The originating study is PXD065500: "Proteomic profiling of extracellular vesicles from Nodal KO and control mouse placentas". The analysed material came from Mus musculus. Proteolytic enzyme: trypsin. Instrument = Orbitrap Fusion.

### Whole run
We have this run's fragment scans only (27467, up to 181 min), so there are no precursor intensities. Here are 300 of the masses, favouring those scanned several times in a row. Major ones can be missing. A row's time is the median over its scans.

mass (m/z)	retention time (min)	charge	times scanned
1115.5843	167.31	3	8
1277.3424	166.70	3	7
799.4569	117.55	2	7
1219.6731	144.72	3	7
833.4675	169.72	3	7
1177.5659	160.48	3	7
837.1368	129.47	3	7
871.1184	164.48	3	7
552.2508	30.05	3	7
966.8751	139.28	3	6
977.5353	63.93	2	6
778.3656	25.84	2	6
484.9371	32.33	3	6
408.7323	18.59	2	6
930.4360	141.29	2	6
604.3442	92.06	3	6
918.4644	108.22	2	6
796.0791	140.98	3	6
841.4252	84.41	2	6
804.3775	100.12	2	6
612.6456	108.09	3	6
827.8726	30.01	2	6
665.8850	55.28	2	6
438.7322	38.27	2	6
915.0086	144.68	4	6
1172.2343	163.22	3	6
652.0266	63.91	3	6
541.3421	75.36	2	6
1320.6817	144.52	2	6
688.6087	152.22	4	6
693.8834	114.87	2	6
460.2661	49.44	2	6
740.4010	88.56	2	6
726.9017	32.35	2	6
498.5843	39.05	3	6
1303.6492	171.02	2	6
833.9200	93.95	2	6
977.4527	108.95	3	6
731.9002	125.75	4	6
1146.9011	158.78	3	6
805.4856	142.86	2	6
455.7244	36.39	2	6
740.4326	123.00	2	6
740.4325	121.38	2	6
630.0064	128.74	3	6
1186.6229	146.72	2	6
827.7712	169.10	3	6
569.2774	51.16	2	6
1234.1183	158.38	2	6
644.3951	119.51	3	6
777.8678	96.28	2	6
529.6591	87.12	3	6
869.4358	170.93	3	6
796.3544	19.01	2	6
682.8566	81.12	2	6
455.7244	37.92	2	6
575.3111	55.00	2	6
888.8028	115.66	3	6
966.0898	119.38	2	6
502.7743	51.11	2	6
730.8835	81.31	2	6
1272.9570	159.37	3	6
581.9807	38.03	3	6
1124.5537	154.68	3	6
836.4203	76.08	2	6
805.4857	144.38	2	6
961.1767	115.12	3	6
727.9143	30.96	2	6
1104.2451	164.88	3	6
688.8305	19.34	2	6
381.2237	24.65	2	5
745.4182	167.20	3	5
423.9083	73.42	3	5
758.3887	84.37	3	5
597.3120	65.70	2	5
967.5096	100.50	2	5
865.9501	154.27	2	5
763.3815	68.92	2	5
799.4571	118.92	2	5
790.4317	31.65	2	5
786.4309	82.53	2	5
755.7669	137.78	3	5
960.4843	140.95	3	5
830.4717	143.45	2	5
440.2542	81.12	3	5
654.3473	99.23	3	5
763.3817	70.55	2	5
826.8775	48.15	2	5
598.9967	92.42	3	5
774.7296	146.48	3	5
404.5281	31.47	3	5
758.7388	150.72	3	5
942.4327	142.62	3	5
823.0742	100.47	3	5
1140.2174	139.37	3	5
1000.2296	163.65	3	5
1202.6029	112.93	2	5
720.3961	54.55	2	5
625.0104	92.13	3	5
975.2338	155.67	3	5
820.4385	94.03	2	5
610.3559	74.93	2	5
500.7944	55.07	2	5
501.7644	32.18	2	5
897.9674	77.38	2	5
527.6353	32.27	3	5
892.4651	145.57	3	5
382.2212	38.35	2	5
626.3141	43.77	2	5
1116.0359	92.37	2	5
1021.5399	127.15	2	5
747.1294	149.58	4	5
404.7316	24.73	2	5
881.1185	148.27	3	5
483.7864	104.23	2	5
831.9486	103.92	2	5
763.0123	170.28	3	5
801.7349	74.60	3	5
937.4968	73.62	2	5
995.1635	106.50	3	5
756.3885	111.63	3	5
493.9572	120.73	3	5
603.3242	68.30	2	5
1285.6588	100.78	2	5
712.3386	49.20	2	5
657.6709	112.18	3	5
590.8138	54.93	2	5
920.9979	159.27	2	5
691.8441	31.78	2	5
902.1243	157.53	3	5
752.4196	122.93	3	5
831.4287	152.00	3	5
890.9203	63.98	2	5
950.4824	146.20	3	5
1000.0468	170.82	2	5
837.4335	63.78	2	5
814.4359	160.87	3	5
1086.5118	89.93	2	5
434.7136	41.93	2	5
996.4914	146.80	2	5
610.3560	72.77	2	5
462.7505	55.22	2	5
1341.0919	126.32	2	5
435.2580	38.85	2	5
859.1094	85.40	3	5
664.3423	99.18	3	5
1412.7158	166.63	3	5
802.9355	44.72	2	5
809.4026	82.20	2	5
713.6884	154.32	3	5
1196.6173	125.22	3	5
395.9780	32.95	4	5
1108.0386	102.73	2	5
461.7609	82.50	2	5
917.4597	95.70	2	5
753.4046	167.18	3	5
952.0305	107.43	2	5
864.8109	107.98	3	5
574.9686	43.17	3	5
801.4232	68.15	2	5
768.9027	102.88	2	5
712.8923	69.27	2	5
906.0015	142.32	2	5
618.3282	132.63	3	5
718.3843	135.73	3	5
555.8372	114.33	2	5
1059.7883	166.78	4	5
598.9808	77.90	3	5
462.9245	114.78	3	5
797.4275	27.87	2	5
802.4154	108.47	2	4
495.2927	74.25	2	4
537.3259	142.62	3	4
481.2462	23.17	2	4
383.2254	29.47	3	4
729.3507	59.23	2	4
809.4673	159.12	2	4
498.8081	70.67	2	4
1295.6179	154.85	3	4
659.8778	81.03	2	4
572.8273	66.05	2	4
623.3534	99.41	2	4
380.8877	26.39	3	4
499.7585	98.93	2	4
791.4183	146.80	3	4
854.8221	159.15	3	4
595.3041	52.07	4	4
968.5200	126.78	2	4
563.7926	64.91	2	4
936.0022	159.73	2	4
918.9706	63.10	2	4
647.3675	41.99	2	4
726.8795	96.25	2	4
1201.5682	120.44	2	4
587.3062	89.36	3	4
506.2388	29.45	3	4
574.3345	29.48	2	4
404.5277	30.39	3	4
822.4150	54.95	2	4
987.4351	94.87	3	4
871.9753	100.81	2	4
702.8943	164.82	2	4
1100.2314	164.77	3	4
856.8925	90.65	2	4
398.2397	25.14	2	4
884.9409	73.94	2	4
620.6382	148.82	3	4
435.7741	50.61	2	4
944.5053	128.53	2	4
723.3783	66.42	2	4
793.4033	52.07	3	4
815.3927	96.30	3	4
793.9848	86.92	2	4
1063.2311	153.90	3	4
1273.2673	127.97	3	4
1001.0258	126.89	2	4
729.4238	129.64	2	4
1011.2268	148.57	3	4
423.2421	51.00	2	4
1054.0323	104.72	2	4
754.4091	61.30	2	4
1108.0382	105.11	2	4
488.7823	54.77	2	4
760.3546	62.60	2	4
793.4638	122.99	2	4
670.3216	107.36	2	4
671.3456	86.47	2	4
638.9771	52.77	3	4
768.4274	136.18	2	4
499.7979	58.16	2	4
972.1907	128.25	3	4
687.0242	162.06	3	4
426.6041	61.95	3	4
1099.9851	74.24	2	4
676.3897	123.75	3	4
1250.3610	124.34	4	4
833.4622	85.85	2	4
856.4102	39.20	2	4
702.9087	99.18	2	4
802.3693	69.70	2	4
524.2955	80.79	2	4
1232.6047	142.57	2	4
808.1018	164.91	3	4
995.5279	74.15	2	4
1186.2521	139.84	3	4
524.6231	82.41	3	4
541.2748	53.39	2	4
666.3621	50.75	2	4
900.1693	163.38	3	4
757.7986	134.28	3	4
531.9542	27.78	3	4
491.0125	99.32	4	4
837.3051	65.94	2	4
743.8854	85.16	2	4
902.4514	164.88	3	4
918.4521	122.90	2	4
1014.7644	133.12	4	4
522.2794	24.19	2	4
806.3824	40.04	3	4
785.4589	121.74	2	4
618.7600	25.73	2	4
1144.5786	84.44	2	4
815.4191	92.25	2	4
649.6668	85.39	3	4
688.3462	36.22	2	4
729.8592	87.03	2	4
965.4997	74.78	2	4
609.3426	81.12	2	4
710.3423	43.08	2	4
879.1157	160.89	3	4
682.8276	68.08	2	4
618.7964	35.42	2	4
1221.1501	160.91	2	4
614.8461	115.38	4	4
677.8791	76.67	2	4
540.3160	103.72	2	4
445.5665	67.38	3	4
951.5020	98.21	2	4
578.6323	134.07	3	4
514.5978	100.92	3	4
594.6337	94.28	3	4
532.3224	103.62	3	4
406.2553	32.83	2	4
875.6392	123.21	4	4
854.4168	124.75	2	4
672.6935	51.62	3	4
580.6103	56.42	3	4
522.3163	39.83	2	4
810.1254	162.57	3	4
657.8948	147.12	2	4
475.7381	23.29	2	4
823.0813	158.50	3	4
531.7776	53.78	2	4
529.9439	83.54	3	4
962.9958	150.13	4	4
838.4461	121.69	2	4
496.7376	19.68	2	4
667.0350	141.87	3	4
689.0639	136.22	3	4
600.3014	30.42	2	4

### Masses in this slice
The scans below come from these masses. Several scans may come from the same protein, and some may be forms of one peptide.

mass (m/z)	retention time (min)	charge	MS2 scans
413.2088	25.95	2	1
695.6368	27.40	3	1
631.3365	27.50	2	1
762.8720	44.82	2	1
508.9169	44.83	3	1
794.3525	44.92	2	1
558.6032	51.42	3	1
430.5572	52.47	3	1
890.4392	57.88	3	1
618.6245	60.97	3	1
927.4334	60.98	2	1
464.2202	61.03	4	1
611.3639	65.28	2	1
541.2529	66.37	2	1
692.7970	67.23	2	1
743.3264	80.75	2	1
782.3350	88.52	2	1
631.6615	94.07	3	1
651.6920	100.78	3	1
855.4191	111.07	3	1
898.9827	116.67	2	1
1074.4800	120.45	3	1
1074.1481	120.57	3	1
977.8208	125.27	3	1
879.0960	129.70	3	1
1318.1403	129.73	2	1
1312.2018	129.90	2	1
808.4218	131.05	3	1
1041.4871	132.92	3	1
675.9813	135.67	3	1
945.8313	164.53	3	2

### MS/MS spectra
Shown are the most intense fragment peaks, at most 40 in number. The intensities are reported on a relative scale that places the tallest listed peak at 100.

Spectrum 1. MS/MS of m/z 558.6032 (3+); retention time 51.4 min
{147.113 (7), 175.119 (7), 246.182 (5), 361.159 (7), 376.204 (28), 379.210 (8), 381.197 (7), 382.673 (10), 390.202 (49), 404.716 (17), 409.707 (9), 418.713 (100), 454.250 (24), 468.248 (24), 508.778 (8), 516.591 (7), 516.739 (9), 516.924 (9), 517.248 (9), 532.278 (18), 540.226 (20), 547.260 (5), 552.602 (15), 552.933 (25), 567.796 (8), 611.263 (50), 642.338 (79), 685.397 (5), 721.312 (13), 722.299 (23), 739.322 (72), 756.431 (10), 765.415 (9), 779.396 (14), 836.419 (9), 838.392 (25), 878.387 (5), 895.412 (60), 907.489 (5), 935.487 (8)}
Candidate sequences:
#1 RLWADHGVQAC[+58.0055]FGR (confidence 90%)
Peak assignments:
175.119	y1 +R
379.210	y3 +FG
540.226	y4 +C[+58.0055]
611.263	y5 +A
739.322	y6 +Q
838.392	y7 +V
895.412	y8 +G
516.739	y9^2 +H
642.338	b5
779.396	b6 +H
390.202	b6^2
836.419	b7 +G
418.713	b7^2
935.487	b8 +V
468.248	b8^2
532.278	b9^2 +Q
567.796	b10^2 +A
722.299	y6-NH3
878.387	y8-NH3
381.197	b6-H2O^2
409.707	b7-H2O^2
907.489	a8
552.602	parent-H2O^3
552.933	parent-NH3^3
517.248	y9^2 isotope

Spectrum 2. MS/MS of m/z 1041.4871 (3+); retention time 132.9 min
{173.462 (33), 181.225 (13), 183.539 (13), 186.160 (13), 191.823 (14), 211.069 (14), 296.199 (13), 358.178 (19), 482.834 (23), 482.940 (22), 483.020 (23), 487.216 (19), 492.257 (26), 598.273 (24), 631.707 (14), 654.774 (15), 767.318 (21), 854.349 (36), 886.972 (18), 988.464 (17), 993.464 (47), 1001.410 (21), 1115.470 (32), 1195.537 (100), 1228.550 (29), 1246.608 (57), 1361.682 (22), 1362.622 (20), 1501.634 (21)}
Candidate sequences:
#1 DLDN[+0.9840]GHINIPTGILFGSEINFSC[+58.0055]NPGYR (confidence 75%)
#2 DLDNGHIN[+0.9840]IPTGILFGSEINFSC[+58.0055]NPGYR (confidence 15%)
Peak assignments (top candidate):
492.257	y4
767.318	y6 +C[+58.0055]N
854.349	y7 +S
1001.410	y8 +F
1115.470	y9 +N
1228.550	y10 +I
1501.634	y13 +GSE
993.464	b9
1361.682	b13

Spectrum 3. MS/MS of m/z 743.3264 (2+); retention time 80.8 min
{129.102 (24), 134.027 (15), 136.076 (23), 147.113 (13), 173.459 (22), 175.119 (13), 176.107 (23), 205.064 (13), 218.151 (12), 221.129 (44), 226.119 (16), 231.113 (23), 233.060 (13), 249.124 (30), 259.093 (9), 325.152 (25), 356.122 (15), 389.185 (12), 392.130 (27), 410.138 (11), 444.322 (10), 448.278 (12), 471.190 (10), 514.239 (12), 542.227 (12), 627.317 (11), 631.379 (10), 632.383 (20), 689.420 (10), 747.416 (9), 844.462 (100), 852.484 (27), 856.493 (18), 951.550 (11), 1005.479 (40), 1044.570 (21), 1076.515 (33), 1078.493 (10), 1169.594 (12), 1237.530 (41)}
Candidate sequences:
#1 FTC[+58.0055]AC[+58.0055]PDGMLLAK (confidence 90%)
Peak assignments:
147.113	y1 +K
218.151	y2 +A
444.322	y4 +LL
632.383	y6 +GM
747.416	y7 +D
844.462	y8 +P
1005.479	y9 +C[+58.0055]
1076.515	y10 +A
1237.530	y11 +C[+58.0055]
249.124	b2 +FT
410.138	b3 +C[+58.0055]
129.102	y1-H2O
231.113	b2-H2O
392.130	b3-H2O
221.129	a2
205.064	internal C[+58.0055]A-CO
233.060	internal C[+58.0055]A
514.239	internal PDGML
627.317	internal PDGMLL

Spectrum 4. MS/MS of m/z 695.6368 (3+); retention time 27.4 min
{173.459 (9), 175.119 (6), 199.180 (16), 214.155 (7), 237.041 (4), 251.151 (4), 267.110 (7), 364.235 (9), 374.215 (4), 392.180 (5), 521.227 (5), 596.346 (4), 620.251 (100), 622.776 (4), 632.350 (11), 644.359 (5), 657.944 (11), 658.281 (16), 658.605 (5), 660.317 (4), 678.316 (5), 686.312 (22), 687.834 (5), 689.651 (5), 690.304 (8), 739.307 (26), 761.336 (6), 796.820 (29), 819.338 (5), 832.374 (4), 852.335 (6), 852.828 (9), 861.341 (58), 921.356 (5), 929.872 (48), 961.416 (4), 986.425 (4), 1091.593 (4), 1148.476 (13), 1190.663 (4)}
Candidate sequences:
#1 IIHEDGYSEEEC[+58.0055]RQYR (confidence 90%)
Peak assignments:
175.119	y1 +R
392.180	y5^2
521.227	y7^2 +EE
739.307	y11^2
796.820	y12^2 +D
861.341	y13^2 +E
929.872	y14^2 +H
620.251	y14^3
657.944	y15^3 +I
364.235	b3 +IIH
852.335	y13-H2O^2
852.828	y13-NH3^2
921.356	y14-NH3^2
199.180	a2
251.151	internal IH
267.110	internal HE
658.281	y15^3 isotope
658.605	y15^3 2nd isotope

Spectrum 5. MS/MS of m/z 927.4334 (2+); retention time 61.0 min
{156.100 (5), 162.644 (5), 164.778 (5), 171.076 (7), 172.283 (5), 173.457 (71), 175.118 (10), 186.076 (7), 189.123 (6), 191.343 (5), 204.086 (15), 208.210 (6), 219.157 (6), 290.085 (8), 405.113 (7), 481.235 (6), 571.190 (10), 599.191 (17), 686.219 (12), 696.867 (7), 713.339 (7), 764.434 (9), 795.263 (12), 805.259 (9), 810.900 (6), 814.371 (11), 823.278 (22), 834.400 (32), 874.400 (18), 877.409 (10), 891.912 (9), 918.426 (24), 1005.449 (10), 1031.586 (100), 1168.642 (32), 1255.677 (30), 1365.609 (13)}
Candidate sequences:
#1 ADNC[+58.0055]HSHPAVFSEILR (confidence 90%)
Peak assignments:
175.118	y1 +R
764.434	y6
1031.586	y9 +PAV
1168.642	y10 +H
1255.677	y11 +S
696.867	y12^2 +H
834.400	y14^2 +NC[+58.0055]
891.912	y15^2 +D
599.191	b5
686.219	b6 +S
823.278	b7 +H
571.190	a5
918.426	parent-H2O^2

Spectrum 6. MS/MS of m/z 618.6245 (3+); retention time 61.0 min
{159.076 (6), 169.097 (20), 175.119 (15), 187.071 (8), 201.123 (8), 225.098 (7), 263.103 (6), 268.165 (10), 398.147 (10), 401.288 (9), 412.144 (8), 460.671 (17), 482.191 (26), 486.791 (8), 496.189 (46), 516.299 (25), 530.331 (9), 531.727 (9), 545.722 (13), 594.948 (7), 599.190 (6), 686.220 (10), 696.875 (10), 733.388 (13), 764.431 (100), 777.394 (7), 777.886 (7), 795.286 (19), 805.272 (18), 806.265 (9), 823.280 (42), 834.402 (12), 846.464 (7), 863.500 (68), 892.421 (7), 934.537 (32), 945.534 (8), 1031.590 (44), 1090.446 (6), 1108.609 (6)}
Same neutral mass as scan 5, at another charge and at about the same time. The peaks in common include scan 5's b5, b6, b7, y1, y6, y9, y12^2 and y14^2.
Candidate sequences:
#1 ADNC[+58.0055]HSHPAVFSEILR (confidence 90%)
Peak assignments:
175.119	y1 +R
401.288	y3 +IL
530.331	y4 +E
764.431	y6 +FS
863.500	y7 +V
934.537	y8 +A
1031.590	y9 +P
516.299	y9^2
696.875	y12^2 +HSH
834.402	y14^2 +NC[+58.0055]
594.948	y15^3 +D
187.071	b2 +AD
599.190	b5 +NC[+58.0055]H
686.220	b6 +S
823.280	b7 +H
412.144	b7^2
460.671	b8^2 +P
496.189	b9^2 +A
1090.446	b10 +V
545.722	b10^2
805.272	b7-H2O
159.076	a2
795.286	a7
169.097	internal PA
225.098	internal HS
268.165	internal PAV
806.265	b7-H2O isotope

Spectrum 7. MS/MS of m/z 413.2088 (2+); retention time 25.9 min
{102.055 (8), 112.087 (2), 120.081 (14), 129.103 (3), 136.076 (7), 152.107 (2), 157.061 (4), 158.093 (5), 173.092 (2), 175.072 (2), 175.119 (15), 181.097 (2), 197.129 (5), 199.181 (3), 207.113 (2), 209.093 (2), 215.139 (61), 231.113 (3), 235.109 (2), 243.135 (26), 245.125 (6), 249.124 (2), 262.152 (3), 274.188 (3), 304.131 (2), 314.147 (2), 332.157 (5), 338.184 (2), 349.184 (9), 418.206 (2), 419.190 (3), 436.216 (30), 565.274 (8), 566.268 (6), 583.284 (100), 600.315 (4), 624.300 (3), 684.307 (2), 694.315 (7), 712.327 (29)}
Candidate sequences:
#1 LEFSSSR (confidence 99%)
Peak assignments:
175.119	y1 +R
262.152	y2 +S
349.184	y3 +S
436.216	y4 +S
583.284	y5 +F
712.327	y6 +E
243.135	b2 +LE
158.093	y1-NH3
245.125	y2-NH3
332.157	y3-NH3
418.206	y4-H2O
419.190	y4-NH3
565.274	y5-H2O
694.315	y6-H2O
215.139	a2
157.061	internal SS-H2O
175.072	internal SS
207.113	internal FS-CO
235.109	internal FS
102.055	immonium E
112.087	immonium R-NH3
120.081	immonium F

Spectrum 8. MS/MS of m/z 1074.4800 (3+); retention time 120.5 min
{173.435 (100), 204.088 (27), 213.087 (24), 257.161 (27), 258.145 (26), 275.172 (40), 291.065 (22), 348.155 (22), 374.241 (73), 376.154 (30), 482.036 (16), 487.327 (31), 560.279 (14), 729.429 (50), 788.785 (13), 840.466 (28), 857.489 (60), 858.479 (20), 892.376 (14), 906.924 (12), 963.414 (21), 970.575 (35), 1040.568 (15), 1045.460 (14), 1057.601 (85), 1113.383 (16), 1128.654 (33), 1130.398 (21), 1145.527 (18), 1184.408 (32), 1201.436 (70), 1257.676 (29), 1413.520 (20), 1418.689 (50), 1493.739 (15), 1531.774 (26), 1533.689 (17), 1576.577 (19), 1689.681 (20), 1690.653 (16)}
Candidate sequences:
#1 YMNC[+58.0055]GQTC[+58.0055]IAPDYILC[+58.0055]EASLQNQIVQK as its M+1 isotope (confidence 90%)
Peak assignments:
275.172	y2 +QK
374.241	y3 +V
487.327	y4 +I
729.429	y6 +NQ
857.489	y7 +Q
970.575	y8 +L
1057.601	y9 +S
1128.654	y10 +A
1257.676	y11 +E
1418.689	y12 +C[+58.0055]
1531.774	y13 +L
1130.398	b9
1201.436	b10 +A
1413.520	b12 +PD
1576.577	b13 +Y
1689.681	b14 +I
257.161	y2-H2O
258.145	y2-NH3
840.466	y7-NH3
1040.568	y9-NH3
1113.383	b9-NH3
1184.408	b10-NH3
213.087	internal PD
291.065	internal C[+58.0055]E
376.154	internal TC[+58.0055]I
858.479	y7 isotope

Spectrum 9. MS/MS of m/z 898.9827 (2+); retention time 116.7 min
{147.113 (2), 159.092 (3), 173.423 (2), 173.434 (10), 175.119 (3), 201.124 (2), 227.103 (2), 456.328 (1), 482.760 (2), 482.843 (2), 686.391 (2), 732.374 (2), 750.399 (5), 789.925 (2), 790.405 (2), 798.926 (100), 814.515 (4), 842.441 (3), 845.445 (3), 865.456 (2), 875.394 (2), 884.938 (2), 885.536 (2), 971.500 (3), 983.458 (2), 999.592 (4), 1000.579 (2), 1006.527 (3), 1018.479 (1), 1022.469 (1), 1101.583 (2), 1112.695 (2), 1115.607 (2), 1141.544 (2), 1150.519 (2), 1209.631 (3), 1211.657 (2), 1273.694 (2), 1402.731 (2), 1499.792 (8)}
Candidate sequences:
#1 LSPPEC[+58.0055]LNASLLGGVLR (confidence 90%)
Peak assignments:
175.119	y1 +R
814.515	y8
999.592	y10 +NA
1273.694	y12 +C[+58.0055]L
1402.731	y13 +E
1499.792	y14 +P
750.399	y14^2
798.926	y15^2 +P
842.441	y16^2 +S
201.124	b2 +LS
983.458	b9
789.925	y15-H2O^2
790.405	y15-NH3^2
227.103	internal PE
1000.579	y10 isotope

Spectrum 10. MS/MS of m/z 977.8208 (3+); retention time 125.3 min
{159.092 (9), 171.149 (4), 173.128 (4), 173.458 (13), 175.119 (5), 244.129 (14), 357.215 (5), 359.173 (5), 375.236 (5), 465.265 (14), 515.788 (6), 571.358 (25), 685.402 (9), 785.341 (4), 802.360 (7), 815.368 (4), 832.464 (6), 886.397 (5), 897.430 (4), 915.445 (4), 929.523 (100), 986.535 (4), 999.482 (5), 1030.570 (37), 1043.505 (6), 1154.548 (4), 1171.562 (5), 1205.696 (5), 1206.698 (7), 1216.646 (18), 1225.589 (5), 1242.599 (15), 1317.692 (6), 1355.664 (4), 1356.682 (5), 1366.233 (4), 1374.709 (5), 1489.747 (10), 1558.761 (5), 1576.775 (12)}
Candidate sequences:
#1 SGVISDNELQQALSN(+0.98)GTWTPFNPVTVR (confidence 40%)
Peak assignments:
175.119	y1 +R
375.236	y3 +TV
571.358	y5 +PV
685.402	y6 +N
832.464	y7 +F
929.523	y8 +P
465.265	y8^2
1030.570	y9 +T
515.788	y9^2
1216.646	y10 +W
1317.692	y11 +T
1374.709	y12 +G
1489.747	y13 +N(+0.98)
1576.775	y14 +S
244.129	b3 +SGV
357.215	b4 +I
802.360	b8
915.445	b9 +L
1043.505	b10 +Q
1171.562	b11 +Q
1242.599	b12 +A
1558.761	y14-H2O
785.341	b8-NH3
897.430	b9-H2O
359.173	internal PFN
159.092	immonium W

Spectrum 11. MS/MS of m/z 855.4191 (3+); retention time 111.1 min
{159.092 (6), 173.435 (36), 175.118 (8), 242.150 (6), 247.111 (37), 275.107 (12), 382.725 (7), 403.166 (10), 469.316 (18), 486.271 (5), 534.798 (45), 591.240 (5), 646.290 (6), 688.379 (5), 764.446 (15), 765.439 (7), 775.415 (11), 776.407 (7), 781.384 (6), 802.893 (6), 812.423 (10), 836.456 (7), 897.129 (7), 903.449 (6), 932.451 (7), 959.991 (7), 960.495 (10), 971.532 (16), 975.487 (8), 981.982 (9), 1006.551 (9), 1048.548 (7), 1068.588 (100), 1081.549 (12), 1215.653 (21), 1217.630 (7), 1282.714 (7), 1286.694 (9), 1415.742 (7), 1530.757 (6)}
Candidate sequences:
#1 C[+58.0055]LQSGVLFQDEAFPPVSHSLGFK (confidence 90%)
Peak assignments:
688.379	y6
775.415	y7 +S
971.532	y9 +PV
486.271	y9^2
1068.588	y10 +P
534.798	y10^2
1215.653	y11 +F
1286.694	y12 +A
1415.742	y13 +E
1530.757	y14 +D
903.449	y16^2 +FQ
959.991	y17^2 +L
1081.549	y20^2 +SGV
275.107	b2 +C[+58.0055]L
403.166	b3 +Q
646.290	b6 +SGV
247.111	a2
242.150	internal LQ
776.407	y7 isotope
960.495	y17^2 isotope

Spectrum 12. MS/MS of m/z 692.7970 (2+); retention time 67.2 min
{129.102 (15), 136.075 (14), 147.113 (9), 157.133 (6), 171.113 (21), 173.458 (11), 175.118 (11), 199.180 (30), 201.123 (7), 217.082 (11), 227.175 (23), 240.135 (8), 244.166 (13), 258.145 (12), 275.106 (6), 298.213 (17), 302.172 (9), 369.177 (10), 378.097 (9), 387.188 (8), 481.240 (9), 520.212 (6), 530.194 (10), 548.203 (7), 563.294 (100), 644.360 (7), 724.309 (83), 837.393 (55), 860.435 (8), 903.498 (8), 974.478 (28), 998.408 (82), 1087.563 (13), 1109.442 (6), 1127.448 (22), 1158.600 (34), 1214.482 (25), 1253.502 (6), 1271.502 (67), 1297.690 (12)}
Candidate sequences:
#1 IGSEC[+58.0055]LC[+58.0055]PSGFR (confidence 90%)
Peak assignments:
175.118	y1 +R
563.294	y5
724.309	y6 +C[+58.0055]
837.393	y7 +L
998.408	y8 +C[+58.0055]
1127.448	y9 +E
1214.482	y10 +S
1271.502	y11 +G
171.113	b2 +IG
258.145	b3 +S
387.188	b4 +E
548.203	b5 +C[+58.0055]
1109.442	y9-H2O
1253.502	y11-H2O
240.135	b3-H2O
369.177	b4-H2O
530.194	b5-H2O
520.212	a5
217.082	internal SE
275.106	internal C[+58.0055]L
378.097	internal SEC[+58.0055]

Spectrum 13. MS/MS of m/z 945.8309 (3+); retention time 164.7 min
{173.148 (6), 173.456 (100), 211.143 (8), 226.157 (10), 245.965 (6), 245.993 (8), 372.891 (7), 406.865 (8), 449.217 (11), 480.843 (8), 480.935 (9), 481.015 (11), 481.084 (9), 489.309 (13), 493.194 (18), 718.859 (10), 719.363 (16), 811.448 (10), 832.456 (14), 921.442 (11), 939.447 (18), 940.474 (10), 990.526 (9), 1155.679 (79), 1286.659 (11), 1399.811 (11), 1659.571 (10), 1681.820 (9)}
Candidate sequences:
#1 C[+58.0055]GPKPPPGFPGLETMLPLLLTAVSEGR (confidence 60%)
Peak assignments:
719.363	y7
832.456	y8 +L
1155.679	y11 +PLL
1399.811	y13 +ML
939.447	b9
718.859	b14^2
921.442	b9-H2O

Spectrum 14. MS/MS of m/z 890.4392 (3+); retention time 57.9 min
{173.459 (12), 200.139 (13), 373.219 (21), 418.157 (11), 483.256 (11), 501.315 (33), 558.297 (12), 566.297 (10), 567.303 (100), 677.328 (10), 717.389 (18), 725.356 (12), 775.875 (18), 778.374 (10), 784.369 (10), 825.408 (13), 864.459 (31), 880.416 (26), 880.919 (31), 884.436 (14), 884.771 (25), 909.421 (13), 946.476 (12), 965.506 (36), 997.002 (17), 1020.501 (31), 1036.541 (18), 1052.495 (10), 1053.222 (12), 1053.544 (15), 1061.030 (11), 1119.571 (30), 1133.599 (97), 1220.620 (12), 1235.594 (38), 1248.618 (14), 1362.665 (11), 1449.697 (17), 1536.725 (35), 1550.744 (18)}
Candidate sequences:
#1 AKSDFQTLEVTSNDPATFTDKPTR (confidence 99%)
Peak assignments:
373.219	y3 +PTR
501.315	y4 +K
717.389	y6 +TD
864.459	y7 +F
965.506	y8 +T
483.256	y8^2
1036.541	y9 +A
1133.599	y10 +P
567.303	y10^2
1248.618	y11 +D
1362.665	y12 +N
1449.697	y13 +S
725.356	y13^2
1550.744	y14 +T
775.875	y14^2
825.408	y15^2 +V
946.476	y17^2 +LE
997.002	y18^2 +T
1061.030	y19^2 +Q
1235.594	y22^2 +SDF
200.139	b2 +AK
677.328	b6
778.374	b7 +T
1020.501	b9 +LE
1119.571	b10 +V
1220.620	b11 +T
1536.725	b14 +SND
558.297	y10-H2O^2
880.919	y16-H2O^2
884.436	parent-H2O^3
884.771	parent-NH3^3
418.157	internal TSND

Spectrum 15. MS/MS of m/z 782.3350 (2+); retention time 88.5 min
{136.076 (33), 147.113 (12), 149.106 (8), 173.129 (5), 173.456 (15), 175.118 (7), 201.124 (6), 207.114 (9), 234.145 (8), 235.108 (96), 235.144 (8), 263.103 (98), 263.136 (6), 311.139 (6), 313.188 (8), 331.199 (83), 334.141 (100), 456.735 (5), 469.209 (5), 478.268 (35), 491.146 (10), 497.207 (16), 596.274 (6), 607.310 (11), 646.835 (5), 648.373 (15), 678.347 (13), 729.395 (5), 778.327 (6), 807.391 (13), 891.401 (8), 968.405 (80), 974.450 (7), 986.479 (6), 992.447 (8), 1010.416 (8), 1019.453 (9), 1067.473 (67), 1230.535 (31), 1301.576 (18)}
Candidate sequences:
#1 DFAYVC[+58.0055]EAEFPSK (confidence 90%)
Peak assignments:
147.113	y1 +K
234.145	y2 +S
331.199	y3 +P
478.268	y4 +F
607.310	y5 +E
678.347	y6 +A
807.391	y7 +E
968.405	y8 +C[+58.0055]
1067.473	y9 +V
1230.535	y10 +Y
1301.576	y11 +A
263.103	b2 +DF
334.141	b3 +A
497.207	b4 +Y
596.274	b5 +V
313.188	y3-H2O
235.108	a2
469.209	a4
235.144	internal YV-CO
263.136	internal YV
491.146	internal C[+58.0055]EAE
136.076	immonium Y

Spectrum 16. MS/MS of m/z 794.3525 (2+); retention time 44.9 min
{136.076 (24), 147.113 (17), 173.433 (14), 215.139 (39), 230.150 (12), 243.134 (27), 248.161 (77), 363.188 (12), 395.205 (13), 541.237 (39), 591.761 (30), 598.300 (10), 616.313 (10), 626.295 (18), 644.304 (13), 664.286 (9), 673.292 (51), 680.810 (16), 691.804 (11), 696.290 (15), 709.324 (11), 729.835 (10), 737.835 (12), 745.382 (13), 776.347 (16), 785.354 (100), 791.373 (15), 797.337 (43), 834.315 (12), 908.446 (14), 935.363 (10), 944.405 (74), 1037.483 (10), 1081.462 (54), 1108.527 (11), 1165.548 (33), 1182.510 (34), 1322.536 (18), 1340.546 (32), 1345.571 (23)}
Candidate sequences:
#1 EIYTHFTC[+58.0055]ATDTK (confidence 90%)
Peak assignments:
147.113	y1 +K
248.161	y2 +T
363.188	y3 +D
696.290	y6 +C[+58.0055]AT
797.337	y7 +T
944.405	y8 +F
1081.462	y9 +H
541.237	y9^2
1182.510	y10 +T
591.761	y10^2
1345.571	y11 +Y
673.292	y11^2
729.835	y12^2 +I
243.134	b2 +EI
644.304	b5 +YTH
791.373	b6 +F
1340.546	b11
230.150	y2-H2O
664.286	y11-H2O^2
626.295	b5-H2O
1322.536	b11-H2O
215.139	a2
616.313	a5
785.354	parent-H2O^2
136.076	immonium Y

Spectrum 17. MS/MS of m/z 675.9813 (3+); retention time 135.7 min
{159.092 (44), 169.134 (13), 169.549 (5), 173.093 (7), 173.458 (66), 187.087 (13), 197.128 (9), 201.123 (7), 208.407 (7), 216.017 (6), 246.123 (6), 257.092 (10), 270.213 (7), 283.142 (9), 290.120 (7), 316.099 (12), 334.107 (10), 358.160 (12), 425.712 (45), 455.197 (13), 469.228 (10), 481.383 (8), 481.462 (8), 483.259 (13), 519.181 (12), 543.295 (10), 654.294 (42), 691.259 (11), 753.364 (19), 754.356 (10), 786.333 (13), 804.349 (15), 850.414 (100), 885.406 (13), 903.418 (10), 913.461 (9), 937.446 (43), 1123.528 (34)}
Candidate sequences:
#1 ATC[+58.0055]LEDLVWSPVAQFC[+58.0055]K (confidence 90%)
Peak assignments:
455.197	y3 +FC[+58.0055]K
654.294	y5 +AQ
753.364	y6 +V
850.414	y7 +P
425.712	y7^2
937.446	y8 +S
469.228	y8^2
1123.528	y9 +W
173.093	b2 +AT
334.107	b3 +C[+58.0055]
691.259	b6 +LED
804.349	b7 +L
903.418	b8 +V
290.120	y2-H2O
316.099	b3-H2O
786.333	b7-H2O
885.406	b8-H2O
169.134	internal PV-CO
197.128	internal PV
358.160	internal LED
519.181	internal C[+58.0055]LED
543.295	internal PVAQF
159.092	immonium W
754.356	y6 isotope

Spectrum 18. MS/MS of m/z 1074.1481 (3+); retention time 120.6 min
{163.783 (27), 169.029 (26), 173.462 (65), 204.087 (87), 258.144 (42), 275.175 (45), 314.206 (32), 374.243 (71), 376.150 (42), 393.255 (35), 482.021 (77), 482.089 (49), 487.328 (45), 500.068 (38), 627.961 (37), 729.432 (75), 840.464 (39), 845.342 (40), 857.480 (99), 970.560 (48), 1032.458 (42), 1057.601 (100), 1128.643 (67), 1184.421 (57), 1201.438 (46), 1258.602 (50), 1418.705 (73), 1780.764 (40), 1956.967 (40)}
Candidate sequences:
#1 YMNC[+58.0055]GQTC[+58.0055]IAPDYILC[+58.0055]EASLQNQIVQK (confidence 90%)
Peak assignments:
275.175	y2 +QK
374.243	y3 +V
487.328	y4 +I
729.432	y6 +NQ
857.480	y7 +Q
970.560	y8 +L
1057.601	y9 +S
1128.643	y10 +A
1418.705	y12 +C[+58.0055]E
1201.438	b10
258.144	y2-NH3
840.464	y7-NH3
1184.421	b10-NH3
376.150	internal TC[+58.0055]I

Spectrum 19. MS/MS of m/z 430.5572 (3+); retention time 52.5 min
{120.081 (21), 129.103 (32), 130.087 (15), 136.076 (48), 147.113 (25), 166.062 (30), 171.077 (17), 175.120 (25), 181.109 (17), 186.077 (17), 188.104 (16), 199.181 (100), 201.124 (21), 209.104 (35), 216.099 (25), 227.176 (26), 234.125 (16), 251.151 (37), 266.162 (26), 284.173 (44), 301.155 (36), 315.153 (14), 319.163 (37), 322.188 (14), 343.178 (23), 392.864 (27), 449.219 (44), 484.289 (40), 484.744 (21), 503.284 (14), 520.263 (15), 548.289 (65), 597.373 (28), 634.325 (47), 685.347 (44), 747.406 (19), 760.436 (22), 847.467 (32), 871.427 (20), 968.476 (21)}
Candidate sequences:
#1 IHAPWHVLC[+58.0055]R (confidence 90%)
Peak assignments:
175.120	y1 +R
449.219	y3 +LC[+58.0055]
548.289	y4 +V
685.347	y5 +H
343.178	y5^2
871.427	y6 +W
968.476	y7 +P
484.744	y7^2
520.263	y8^2 +A
392.864	y9^3 +H
251.151	b2 +IH
322.188	b3 +A
Probably co-isolated: LINTSYLSIHK, 3+, precursor 430.25. Ions: y1 147.113, b2 227.176, y2 284.173, y4 484.289, y5 597.373, y6 760.436, y7 847.467

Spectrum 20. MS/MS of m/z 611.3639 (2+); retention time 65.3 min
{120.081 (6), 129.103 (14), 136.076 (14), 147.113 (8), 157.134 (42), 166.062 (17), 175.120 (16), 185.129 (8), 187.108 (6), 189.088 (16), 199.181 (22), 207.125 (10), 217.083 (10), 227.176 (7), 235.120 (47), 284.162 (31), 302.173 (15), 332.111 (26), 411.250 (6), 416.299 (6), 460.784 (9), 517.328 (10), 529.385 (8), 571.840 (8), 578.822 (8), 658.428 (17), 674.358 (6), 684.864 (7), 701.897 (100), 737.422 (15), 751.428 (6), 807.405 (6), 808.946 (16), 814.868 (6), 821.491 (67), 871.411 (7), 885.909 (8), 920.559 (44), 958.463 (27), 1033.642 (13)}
Candidate sequences:
#1 STIVYEILKR (confidence 99%)
Peak assignments:
175.120	y1 +R
416.299	y3 +LK
529.385	y4 +I
658.428	y5 +E
821.491	y6 +Y
411.250	y6^2
920.559	y7 +V
460.784	y7^2
1033.642	y8 +I
517.328	y8^2
189.088	b2 +ST
302.173	b3 +I
284.162	b3-H2O
136.076	immonium Y

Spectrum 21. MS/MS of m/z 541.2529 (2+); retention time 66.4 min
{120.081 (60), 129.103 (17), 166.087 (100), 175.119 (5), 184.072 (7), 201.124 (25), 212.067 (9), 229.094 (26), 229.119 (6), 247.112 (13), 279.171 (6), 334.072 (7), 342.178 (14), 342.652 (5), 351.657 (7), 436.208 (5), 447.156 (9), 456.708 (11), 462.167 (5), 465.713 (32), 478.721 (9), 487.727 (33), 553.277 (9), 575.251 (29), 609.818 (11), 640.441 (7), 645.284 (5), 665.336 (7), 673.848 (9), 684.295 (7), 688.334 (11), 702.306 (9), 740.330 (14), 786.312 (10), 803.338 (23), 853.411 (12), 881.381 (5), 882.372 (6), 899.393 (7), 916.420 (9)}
Candidate sequences:
#1 NNLKDC[+58.0055]GLF (confidence 90%)
Peak assignments:
166.087	y1 +F
279.171	y2 +L
740.330	y6
853.411	y7 +L
229.094	b2 +NN
342.178	b3 +L
803.338	b7
916.420	b8 +L
212.067	b2-NH3
786.312	b7-NH3
899.393	b8-NH3
334.072	internal DC[+58.0055]G
447.156	internal DC[+58.0055]GL
462.167	internal KDC[+58.0055]G
120.081	immonium F

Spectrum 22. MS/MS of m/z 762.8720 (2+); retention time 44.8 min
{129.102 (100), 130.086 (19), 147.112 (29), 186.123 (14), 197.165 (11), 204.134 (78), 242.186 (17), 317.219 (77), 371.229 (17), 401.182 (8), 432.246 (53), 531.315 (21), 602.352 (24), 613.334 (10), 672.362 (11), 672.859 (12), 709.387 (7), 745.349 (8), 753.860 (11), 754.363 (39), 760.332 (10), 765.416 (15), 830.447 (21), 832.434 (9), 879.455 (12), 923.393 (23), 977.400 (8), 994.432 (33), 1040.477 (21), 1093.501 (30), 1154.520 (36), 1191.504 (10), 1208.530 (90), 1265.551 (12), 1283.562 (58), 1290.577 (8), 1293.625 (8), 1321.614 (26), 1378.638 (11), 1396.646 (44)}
Candidate sequences:
#1 KLENC[+58.0055]NYAVDLGK (confidence 90%)
Peak assignments:
147.112	y1 +K
204.134	y2 +G
317.219	y3 +L
432.246	y4 +D
531.315	y5 +V
602.352	y6 +A
765.416	y7 +Y
879.455	y8 +N
1040.477	y9 +C[+58.0055]
1154.520	y10 +N
1283.562	y11 +E
1396.646	y12 +L
242.186	b2 +KL
371.229	b3 +E
760.332	b6 +NC[+58.0055]N
923.393	b7 +Y
994.432	b8 +A
1093.501	b9 +V
1208.530	b10 +D
1321.614	b11 +L
1378.638	b12 +G
129.102	y1-H2O
130.086	y1-NH3
186.123	y2-H2O
1265.551	y11-H2O
977.400	b8-NH3
1191.504	b10-NH3
1293.625	a11
754.363	parent-NH3^2

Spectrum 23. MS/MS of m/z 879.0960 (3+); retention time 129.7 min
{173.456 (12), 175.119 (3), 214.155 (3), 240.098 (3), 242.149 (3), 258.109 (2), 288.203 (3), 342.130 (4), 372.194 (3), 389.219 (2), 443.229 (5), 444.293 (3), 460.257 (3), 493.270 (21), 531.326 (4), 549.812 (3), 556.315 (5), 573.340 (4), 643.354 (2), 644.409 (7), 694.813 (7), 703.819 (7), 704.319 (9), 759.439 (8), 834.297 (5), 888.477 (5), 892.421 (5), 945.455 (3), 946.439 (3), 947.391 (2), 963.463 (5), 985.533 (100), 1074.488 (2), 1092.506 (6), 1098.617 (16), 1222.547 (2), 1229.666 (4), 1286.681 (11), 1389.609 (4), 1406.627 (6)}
Candidate sequences:
#1 QLFALSC[+58.0055]AAEEQGMLPEDLSGVIR (confidence 90%)
Peak assignments:
175.119	y1 +R
288.203	y2 +I
444.293	y4 +GV
531.326	y5 +S
644.409	y6 +L
759.439	y7 +D
888.477	y8 +E
985.533	y9 +P
493.270	y9^2
1098.617	y10 +L
549.812	y10^2
1229.666	y11 +M
1286.681	y12 +G
242.149	b2 +QL
389.219	b3 +F
460.257	b4 +A
573.340	b5 +L
892.421	b8 +SC[+58.0055]A
963.463	b9 +A
1092.506	b10 +E
1406.627	b13 +EQG
372.194	b3-NH3
443.229	b4-NH3
556.315	b5-NH3
945.455	b9-H2O
946.439	b9-NH3
1074.488	b10-H2O
1389.609	b13-NH3
214.155	a2
240.098	internal EQ-H2O
258.109	internal EQ
342.130	internal PED

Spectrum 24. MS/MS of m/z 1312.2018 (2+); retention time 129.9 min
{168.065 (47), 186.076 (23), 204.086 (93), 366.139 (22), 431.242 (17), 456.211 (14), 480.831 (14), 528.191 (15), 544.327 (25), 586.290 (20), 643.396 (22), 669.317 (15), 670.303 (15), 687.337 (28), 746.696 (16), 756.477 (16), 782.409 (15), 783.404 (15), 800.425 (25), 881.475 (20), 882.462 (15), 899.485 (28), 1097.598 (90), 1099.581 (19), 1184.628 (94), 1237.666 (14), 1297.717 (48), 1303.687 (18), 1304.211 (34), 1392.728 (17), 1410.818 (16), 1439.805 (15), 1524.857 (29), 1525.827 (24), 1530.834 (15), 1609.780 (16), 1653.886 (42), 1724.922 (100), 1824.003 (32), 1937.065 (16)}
Candidate sequences:
#1 LTGSDVNLVAENLLSPEDIVLFHK (confidence 99%)
Peak assignments:
431.242	y3 +FHK
544.327	y4 +L
643.396	y5 +V
756.477	y6 +I
1097.598	y9 +PED
1184.628	y10 +S
1297.717	y11 +L
1410.818	y12 +L
1524.857	y13 +N
1653.886	y14 +E
1724.922	y15 +A
1824.003	y16 +V
1937.065	y17 +L
687.337	b7
800.425	b8 +L
899.485	b9 +V
1099.581	b11 +AE
1439.805	b14 +NLL
456.211	b5-H2O
669.317	b7-H2O
670.303	b7-NH3
782.409	b8-H2O
783.404	b8-NH3
881.475	b9-H2O
882.462	b9-NH3
1303.687	parent-NH3^2

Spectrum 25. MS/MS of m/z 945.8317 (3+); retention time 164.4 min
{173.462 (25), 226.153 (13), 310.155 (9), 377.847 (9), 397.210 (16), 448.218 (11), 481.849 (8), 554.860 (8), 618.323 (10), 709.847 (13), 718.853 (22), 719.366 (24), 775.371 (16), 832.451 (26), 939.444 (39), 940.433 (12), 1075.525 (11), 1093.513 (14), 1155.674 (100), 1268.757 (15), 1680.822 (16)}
Candidate sequences:
#1 C[+58.0055]GPKPPPGFPGLETMLPLLLTAVSEGR (confidence 90%)
Peak assignments:
448.218	y4
618.323	y6 +AV
719.366	y7 +T
832.451	y8 +L
1155.674	y11 +PLL
1268.757	y12 +L
939.444	b9
1093.513	b11 +PG
718.853	b14^2 +LET
1680.822	b16 +ML
1075.525	b11-H2O
709.847	b14-H2O^2
226.153	internal PK
397.210	internal PGLE
940.433	b9 isotope

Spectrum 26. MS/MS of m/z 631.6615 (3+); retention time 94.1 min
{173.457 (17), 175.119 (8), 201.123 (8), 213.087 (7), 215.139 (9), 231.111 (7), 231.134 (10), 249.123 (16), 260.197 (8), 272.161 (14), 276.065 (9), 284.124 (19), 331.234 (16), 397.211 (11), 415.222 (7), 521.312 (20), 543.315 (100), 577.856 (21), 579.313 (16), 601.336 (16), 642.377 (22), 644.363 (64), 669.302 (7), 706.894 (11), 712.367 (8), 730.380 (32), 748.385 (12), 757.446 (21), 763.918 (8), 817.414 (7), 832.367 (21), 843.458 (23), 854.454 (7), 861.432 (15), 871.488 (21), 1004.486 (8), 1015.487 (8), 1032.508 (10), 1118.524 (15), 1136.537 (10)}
Candidate sequences:
#1 EFTKLEIC[+58.0055]NLTPDALK (confidence 90%)
Peak assignments:
260.197	y2 +LK
331.234	y3 +A
543.315	y5 +PD
272.161	y5^2
644.363	y6 +T
757.446	y7 +L
871.488	y8 +N
1032.508	y9 +C[+58.0055]
748.385	b6
1136.537	b9 +IC[+58.0055]N
1015.487	y9-NH3
601.336	b5-H2O
730.380	b6-H2O
843.458	b7-H2O
1004.486	b8-H2O
1118.524	b9-H2O
249.123	a2
213.087	internal PD
215.139	internal LT
276.065	internal C[+58.0055]N
284.124	internal PDA
397.211	internal PDAL

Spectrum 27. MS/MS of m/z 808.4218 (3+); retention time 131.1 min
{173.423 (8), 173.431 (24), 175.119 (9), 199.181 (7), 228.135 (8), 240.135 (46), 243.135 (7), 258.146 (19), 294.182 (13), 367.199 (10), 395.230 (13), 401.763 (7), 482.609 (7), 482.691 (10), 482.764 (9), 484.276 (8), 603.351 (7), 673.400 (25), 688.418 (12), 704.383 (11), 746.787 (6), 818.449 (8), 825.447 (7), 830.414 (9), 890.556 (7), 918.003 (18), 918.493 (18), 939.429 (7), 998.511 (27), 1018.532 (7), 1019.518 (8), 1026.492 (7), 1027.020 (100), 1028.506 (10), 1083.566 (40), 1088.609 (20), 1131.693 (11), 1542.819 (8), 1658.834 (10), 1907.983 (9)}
Candidate sequences:
#1 GSLLGC[+58.0055]SINISDIRDLEAITFK (confidence 90%)
Peak assignments:
294.182	y2 +FK
395.230	y3 +T
603.351	y10^2
704.383	y12^2 +SD
918.003	y16^2
998.511	y17^2 +C[+58.0055]
1027.020	y18^2 +G
1083.566	y19^2 +L
258.146	b3 +GSL
918.493	y8-H2O
240.135	b3-H2O
228.135	internal IN
243.135	internal LE

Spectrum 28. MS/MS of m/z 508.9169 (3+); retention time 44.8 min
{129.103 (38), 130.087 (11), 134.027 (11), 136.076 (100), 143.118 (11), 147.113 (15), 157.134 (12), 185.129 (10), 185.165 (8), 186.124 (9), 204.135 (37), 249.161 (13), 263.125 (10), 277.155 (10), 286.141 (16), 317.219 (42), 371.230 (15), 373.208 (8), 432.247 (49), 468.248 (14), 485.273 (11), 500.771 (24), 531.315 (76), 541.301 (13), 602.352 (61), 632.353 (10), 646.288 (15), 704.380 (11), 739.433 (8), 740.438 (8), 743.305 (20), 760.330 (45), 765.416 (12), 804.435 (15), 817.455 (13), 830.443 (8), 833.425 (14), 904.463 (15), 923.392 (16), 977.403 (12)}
Same neutral mass as scan 22, in a different charge state and at about the same time. The peaks in common include scan 22's b7, y1, y2, y3, y4, y5, y6 and y7.
Candidate sequences:
#1 KLENC[+58.0055]NYAVDLGK (confidence 90%)
Peak assignments:
147.113	y1 +K
204.135	y2 +G
317.219	y3 +L
432.247	y4 +D
531.315	y5 +V
602.352	y6 +A
765.416	y7 +Y
371.230	b3 +KLE
485.273	b4 +N
646.288	b5 +C[+58.0055]
760.330	b6 +N
923.392	b7 +Y
129.103	y1-H2O
130.087	y1-NH3
186.124	y2-H2O
468.248	b4-NH3
743.305	b6-NH3
977.403	b8-NH3
286.141	internal AVD
136.076	immonium Y

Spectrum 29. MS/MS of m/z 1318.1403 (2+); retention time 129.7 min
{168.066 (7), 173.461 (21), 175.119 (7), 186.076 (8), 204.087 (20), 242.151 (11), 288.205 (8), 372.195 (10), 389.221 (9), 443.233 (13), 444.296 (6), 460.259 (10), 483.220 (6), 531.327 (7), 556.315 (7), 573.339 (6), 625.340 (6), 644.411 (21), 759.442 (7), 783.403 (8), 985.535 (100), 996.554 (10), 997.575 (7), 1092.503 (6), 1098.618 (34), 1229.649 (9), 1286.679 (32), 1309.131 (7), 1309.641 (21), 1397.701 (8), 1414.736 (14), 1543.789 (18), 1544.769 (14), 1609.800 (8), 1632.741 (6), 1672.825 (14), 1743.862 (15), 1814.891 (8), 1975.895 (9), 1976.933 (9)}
The same neutral mass as scan 23, at another charge and at about the same time. Recurring here: scan 23's y4, y5, y6, y7, y9, y10, y11 and y12.
Candidate sequences:
#1 QLFALSC[+58.0055]AAEEQGMLPEDLSGVIR (confidence 90%)
Peak assignments:
175.119	y1 +R
288.205	y2 +I
444.296	y4 +GV
531.327	y5 +S
644.411	y6 +L
759.442	y7 +D
985.535	y9 +PE
1098.618	y10 +L
1229.649	y11 +M
1286.679	y12 +G
1414.736	y13 +Q
1543.789	y14 +E
1672.825	y15 +E
1743.862	y16 +A
1814.891	y17 +A
1975.895	y18 +C[+58.0055]
242.151	b2 +QL
389.221	b3 +F
460.259	b4 +A
573.339	b5 +L
1092.503	b10
1397.701	y13-NH3
372.195	b3-NH3
443.233	b4-NH3
556.315	b5-NH3
1632.741	b15-H2O
1309.131	parent-H2O^2
1309.641	parent-NH3^2
1544.769	y14 isotope

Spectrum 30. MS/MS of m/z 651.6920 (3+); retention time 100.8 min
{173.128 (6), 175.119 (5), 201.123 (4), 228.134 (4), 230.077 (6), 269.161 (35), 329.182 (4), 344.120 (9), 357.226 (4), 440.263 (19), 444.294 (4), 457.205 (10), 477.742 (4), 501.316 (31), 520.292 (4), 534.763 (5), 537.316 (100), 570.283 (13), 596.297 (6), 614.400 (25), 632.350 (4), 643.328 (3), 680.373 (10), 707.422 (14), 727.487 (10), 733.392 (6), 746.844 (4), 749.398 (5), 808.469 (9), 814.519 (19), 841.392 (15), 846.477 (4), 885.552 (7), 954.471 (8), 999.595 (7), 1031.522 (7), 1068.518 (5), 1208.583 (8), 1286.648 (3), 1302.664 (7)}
Compared with scan 9, the neutral mass is about 156.10 Da heavier. Recurring here: that scan's y1, y8 and y10. Shifted by that mass: that scan's b2 to 357.226 (b3 here).
Candidate sequences:
#1 RLSPPEC[+58.0055]LNASLLGGVLR (confidence 90%)
Peak assignments:
175.119	y1 +R
444.294	y4 +GVL
501.316	y5 +G
614.400	y6 +L
727.487	y7 +L
814.519	y8 +S
885.552	y9 +A
999.595	y10 +N
357.226	b3 +RLS
680.373	b6 +PPE
841.392	b7 +C[+58.0055]
954.471	b8 +L
477.742	b8^2
1068.518	b9 +N
534.763	b9^2
570.283	b10^2 +A
1208.583	b11-H2O
228.134	internal LGG

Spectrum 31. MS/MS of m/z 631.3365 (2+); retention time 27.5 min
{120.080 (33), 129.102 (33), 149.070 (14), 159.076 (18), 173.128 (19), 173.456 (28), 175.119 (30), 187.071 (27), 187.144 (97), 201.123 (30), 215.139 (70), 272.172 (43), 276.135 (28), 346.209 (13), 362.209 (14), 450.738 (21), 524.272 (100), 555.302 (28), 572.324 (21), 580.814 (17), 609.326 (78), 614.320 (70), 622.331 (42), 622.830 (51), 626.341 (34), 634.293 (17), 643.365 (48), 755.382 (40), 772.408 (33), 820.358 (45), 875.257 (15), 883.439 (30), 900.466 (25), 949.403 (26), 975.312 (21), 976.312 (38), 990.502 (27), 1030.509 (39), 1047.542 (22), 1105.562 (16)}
Candidate sequences:
#1 TLFQEAGSRPR (confidence 99%)
Peak assignments:
175.119	y1 +R
272.172	y2 +P
572.324	y5 +GSR
643.365	y6 +A
772.408	y7 +E
900.466	y8 +Q
450.738	y8^2
1047.542	y9 +F
524.272	y9^2
580.814	y10^2 +L
215.139	b2 +TL
362.209	b3 +F
990.502	b9
555.302	y5-NH3
626.341	y6-NH3
755.382	y7-NH3
883.439	y8-NH3
1030.509	y9-NH3
187.144	a2
622.331	parent-H2O^2
622.830	parent-NH3^2
276.135	internal FQ
120.080	immonium F

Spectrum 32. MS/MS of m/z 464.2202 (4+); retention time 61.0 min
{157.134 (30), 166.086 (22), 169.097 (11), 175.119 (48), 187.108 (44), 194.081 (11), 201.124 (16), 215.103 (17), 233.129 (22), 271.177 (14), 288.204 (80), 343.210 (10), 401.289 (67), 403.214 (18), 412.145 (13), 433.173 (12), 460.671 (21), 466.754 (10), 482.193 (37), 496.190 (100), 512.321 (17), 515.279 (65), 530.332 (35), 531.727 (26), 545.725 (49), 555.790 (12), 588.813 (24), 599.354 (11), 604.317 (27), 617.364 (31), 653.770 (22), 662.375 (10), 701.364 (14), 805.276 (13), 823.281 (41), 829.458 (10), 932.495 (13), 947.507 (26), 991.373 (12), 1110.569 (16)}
Same neutral mass as scan 6, at another charge and at about the same time. Shared peaks include that scan's b7, b7^2, b8^2, b9^2, b10^2, y1, y3 and y4.
Candidate sequences:
#1 ADNC[+58.0055]HSHPAVFSEILR (confidence 90%)
Peak assignments:
175.119	y1 +R
288.204	y2 +L
401.289	y3 +I
530.332	y4 +E
617.364	y5 +S
823.281	b7
412.145	b7^2
460.671	b8^2 +P
991.373	b9 +A
496.190	b9^2
545.725	b10^2 +V
271.177	y2-NH3
512.321	y4-H2O
599.354	y5-H2O
805.276	b7-H2O
653.770	b12-H2O^2
169.097	internal PA

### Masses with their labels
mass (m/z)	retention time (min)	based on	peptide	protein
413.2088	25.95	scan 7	LEFSSSR	Pecam1
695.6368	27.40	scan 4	IIHEDGYSEEEC[+58.0055]RQYR	Gnai2
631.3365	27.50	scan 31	TLFQEAGSRPR	Ldlr
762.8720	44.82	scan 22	KLENC[+58.0055]NYAVDLGK	Lcp1
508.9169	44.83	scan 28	KLENC[+58.0055]NYAVDLGK	Lcp1
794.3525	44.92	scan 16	EIYTHFTC[+58.0055]ATDTK	Gnai2 (or a close relative)
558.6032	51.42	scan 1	RLWADHGVQAC[+58.0055]FGR	Gnai2
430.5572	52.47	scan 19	IHAPWHVLC[+58.0055]R	Ano1
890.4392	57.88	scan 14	AKSDFQTLEVTSNDPATFTDKPTR	Pecam1
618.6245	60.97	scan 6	ADNC[+58.0055]HSHPAVFSEILR	Pecam1
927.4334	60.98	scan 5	ADNC[+58.0055]HSHPAVFSEILR	Pecam1
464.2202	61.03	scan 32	ADNC[+58.0055]HSHPAVFSEILR	Pecam1
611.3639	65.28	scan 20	STIVYEILKR	Ano1
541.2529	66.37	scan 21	NNLKDC[+58.0055]GLF	Gnai2 (or a close relative)
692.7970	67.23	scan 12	IGSEC[+58.0055]LC[+58.0055]PSGFR	Ldlr
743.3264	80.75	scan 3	FTC[+58.0055]AC[+58.0055]PDGMLLAK	Ldlr
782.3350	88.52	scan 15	DFAYVC[+58.0055]EAEFPSK	Tfap2c
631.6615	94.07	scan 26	EFTKLEIC[+58.0055]NLTPDALK	Capn1
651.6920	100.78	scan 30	RLSPPEC[+58.0055]LNASLLGGVLR	Tfap2c (or a close relative)
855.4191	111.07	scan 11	C[+58.0055]LQSGVLFQDEAFPPVSHSLGFK	Capn1
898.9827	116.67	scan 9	LSPPEC[+58.0055]LNASLLGGVLR	Tfap2c (or a close relative)
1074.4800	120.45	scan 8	YMNC[+58.0055]GQTC[+58.0055]IAPDYILC[+58.0055]EASLQNQIVQK as its M+1 isotope	Aldh3a2
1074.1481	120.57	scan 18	YMNC[+58.0055]GQTC[+58.0055]IAPDYILC[+58.0055]EASLQNQIVQK	Aldh3a2
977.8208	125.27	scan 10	SGVISDNELQQALSN(+0.98)GTWTPFNPVTVR (only a guess)	Pdcd6, if the peptide is right
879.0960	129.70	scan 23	QLFALSC[+58.0055]AAEEQGMLPEDLSGVIR	Gnai2
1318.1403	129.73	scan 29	QLFALSC[+58.0055]AAEEQGMLPEDLSGVIR	Gnai2
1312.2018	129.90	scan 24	LTGSDVNLVAENLLSPEDIVLFHK	Ldlr
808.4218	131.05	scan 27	GSLLGC[+58.0055]SINISDIRDLEAITFK	Capn1
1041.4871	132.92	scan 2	DLDN[+0.9840]GHINIPTGILFGSEINFSC[+58.0055]NPGYR (uncertain)	Cd55 (or a close relative)
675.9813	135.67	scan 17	ATC[+58.0055]LEDLVWSPVAQFC[+58.0055]K	Cd55
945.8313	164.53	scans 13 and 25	C[+58.0055]GPKPPPGFPGLETMLPLLLTAVSEGR	Cad

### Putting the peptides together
- Scans 1, 4, 16, 21, 23 and 29: 5 peptides of Guanine nucleotide-binding protein G(i) subunit alpha-2 (Gnai2, P08752). These scans cover residues 55-70, 106-143, 319-331 and 347-355 of its 355 residues. 2 of the peptides could also come from a close relative.
- Scans 2 and 17: 2 peptides of Complement decay-accelerating factor, GPI-anchored (Cd55, Q61475). These scans cover residues 143-159 and 168-195 of its 390 residues. 1 of the peptides could also come from a close relative.
- Scans 3, 12, 24 and 31: 4 peptides of Low-density lipoprotein receptor (Ldlr, P35951). These scans cover residues 335-346, 510-520, 634-657 and 695-707 of its 862 residues.
- Scans 5, 6, 7, 14 and 32: 3 peptides of Platelet endothelial cell adhesion molecule (Pecam1, Q08481). These scans cover residues 319-325, 436-459 and 467-482 of its 727 residues.
- Scans 9, 15 and 30: 3 peptides of Transcription factor AP-2 gamma (Tfap2c, Q61312). These scans cover residues 249-266 and 315-327 of its 449 residues. 2 of the peptides could also come from a close relative.
- Scans 11, 26 and 27: 3 peptides of Calpain-1 catalytic subunit (Capn1, O35350). These scans cover residues 49-71, 245-266 and 344-359 of its 713 residues.
- Scans 19 and 20: 2 peptides of Anoctamin-1 (Ano1, Q8BHY3). These scans cover residues 158-167 and 247-256 of its 960 residues.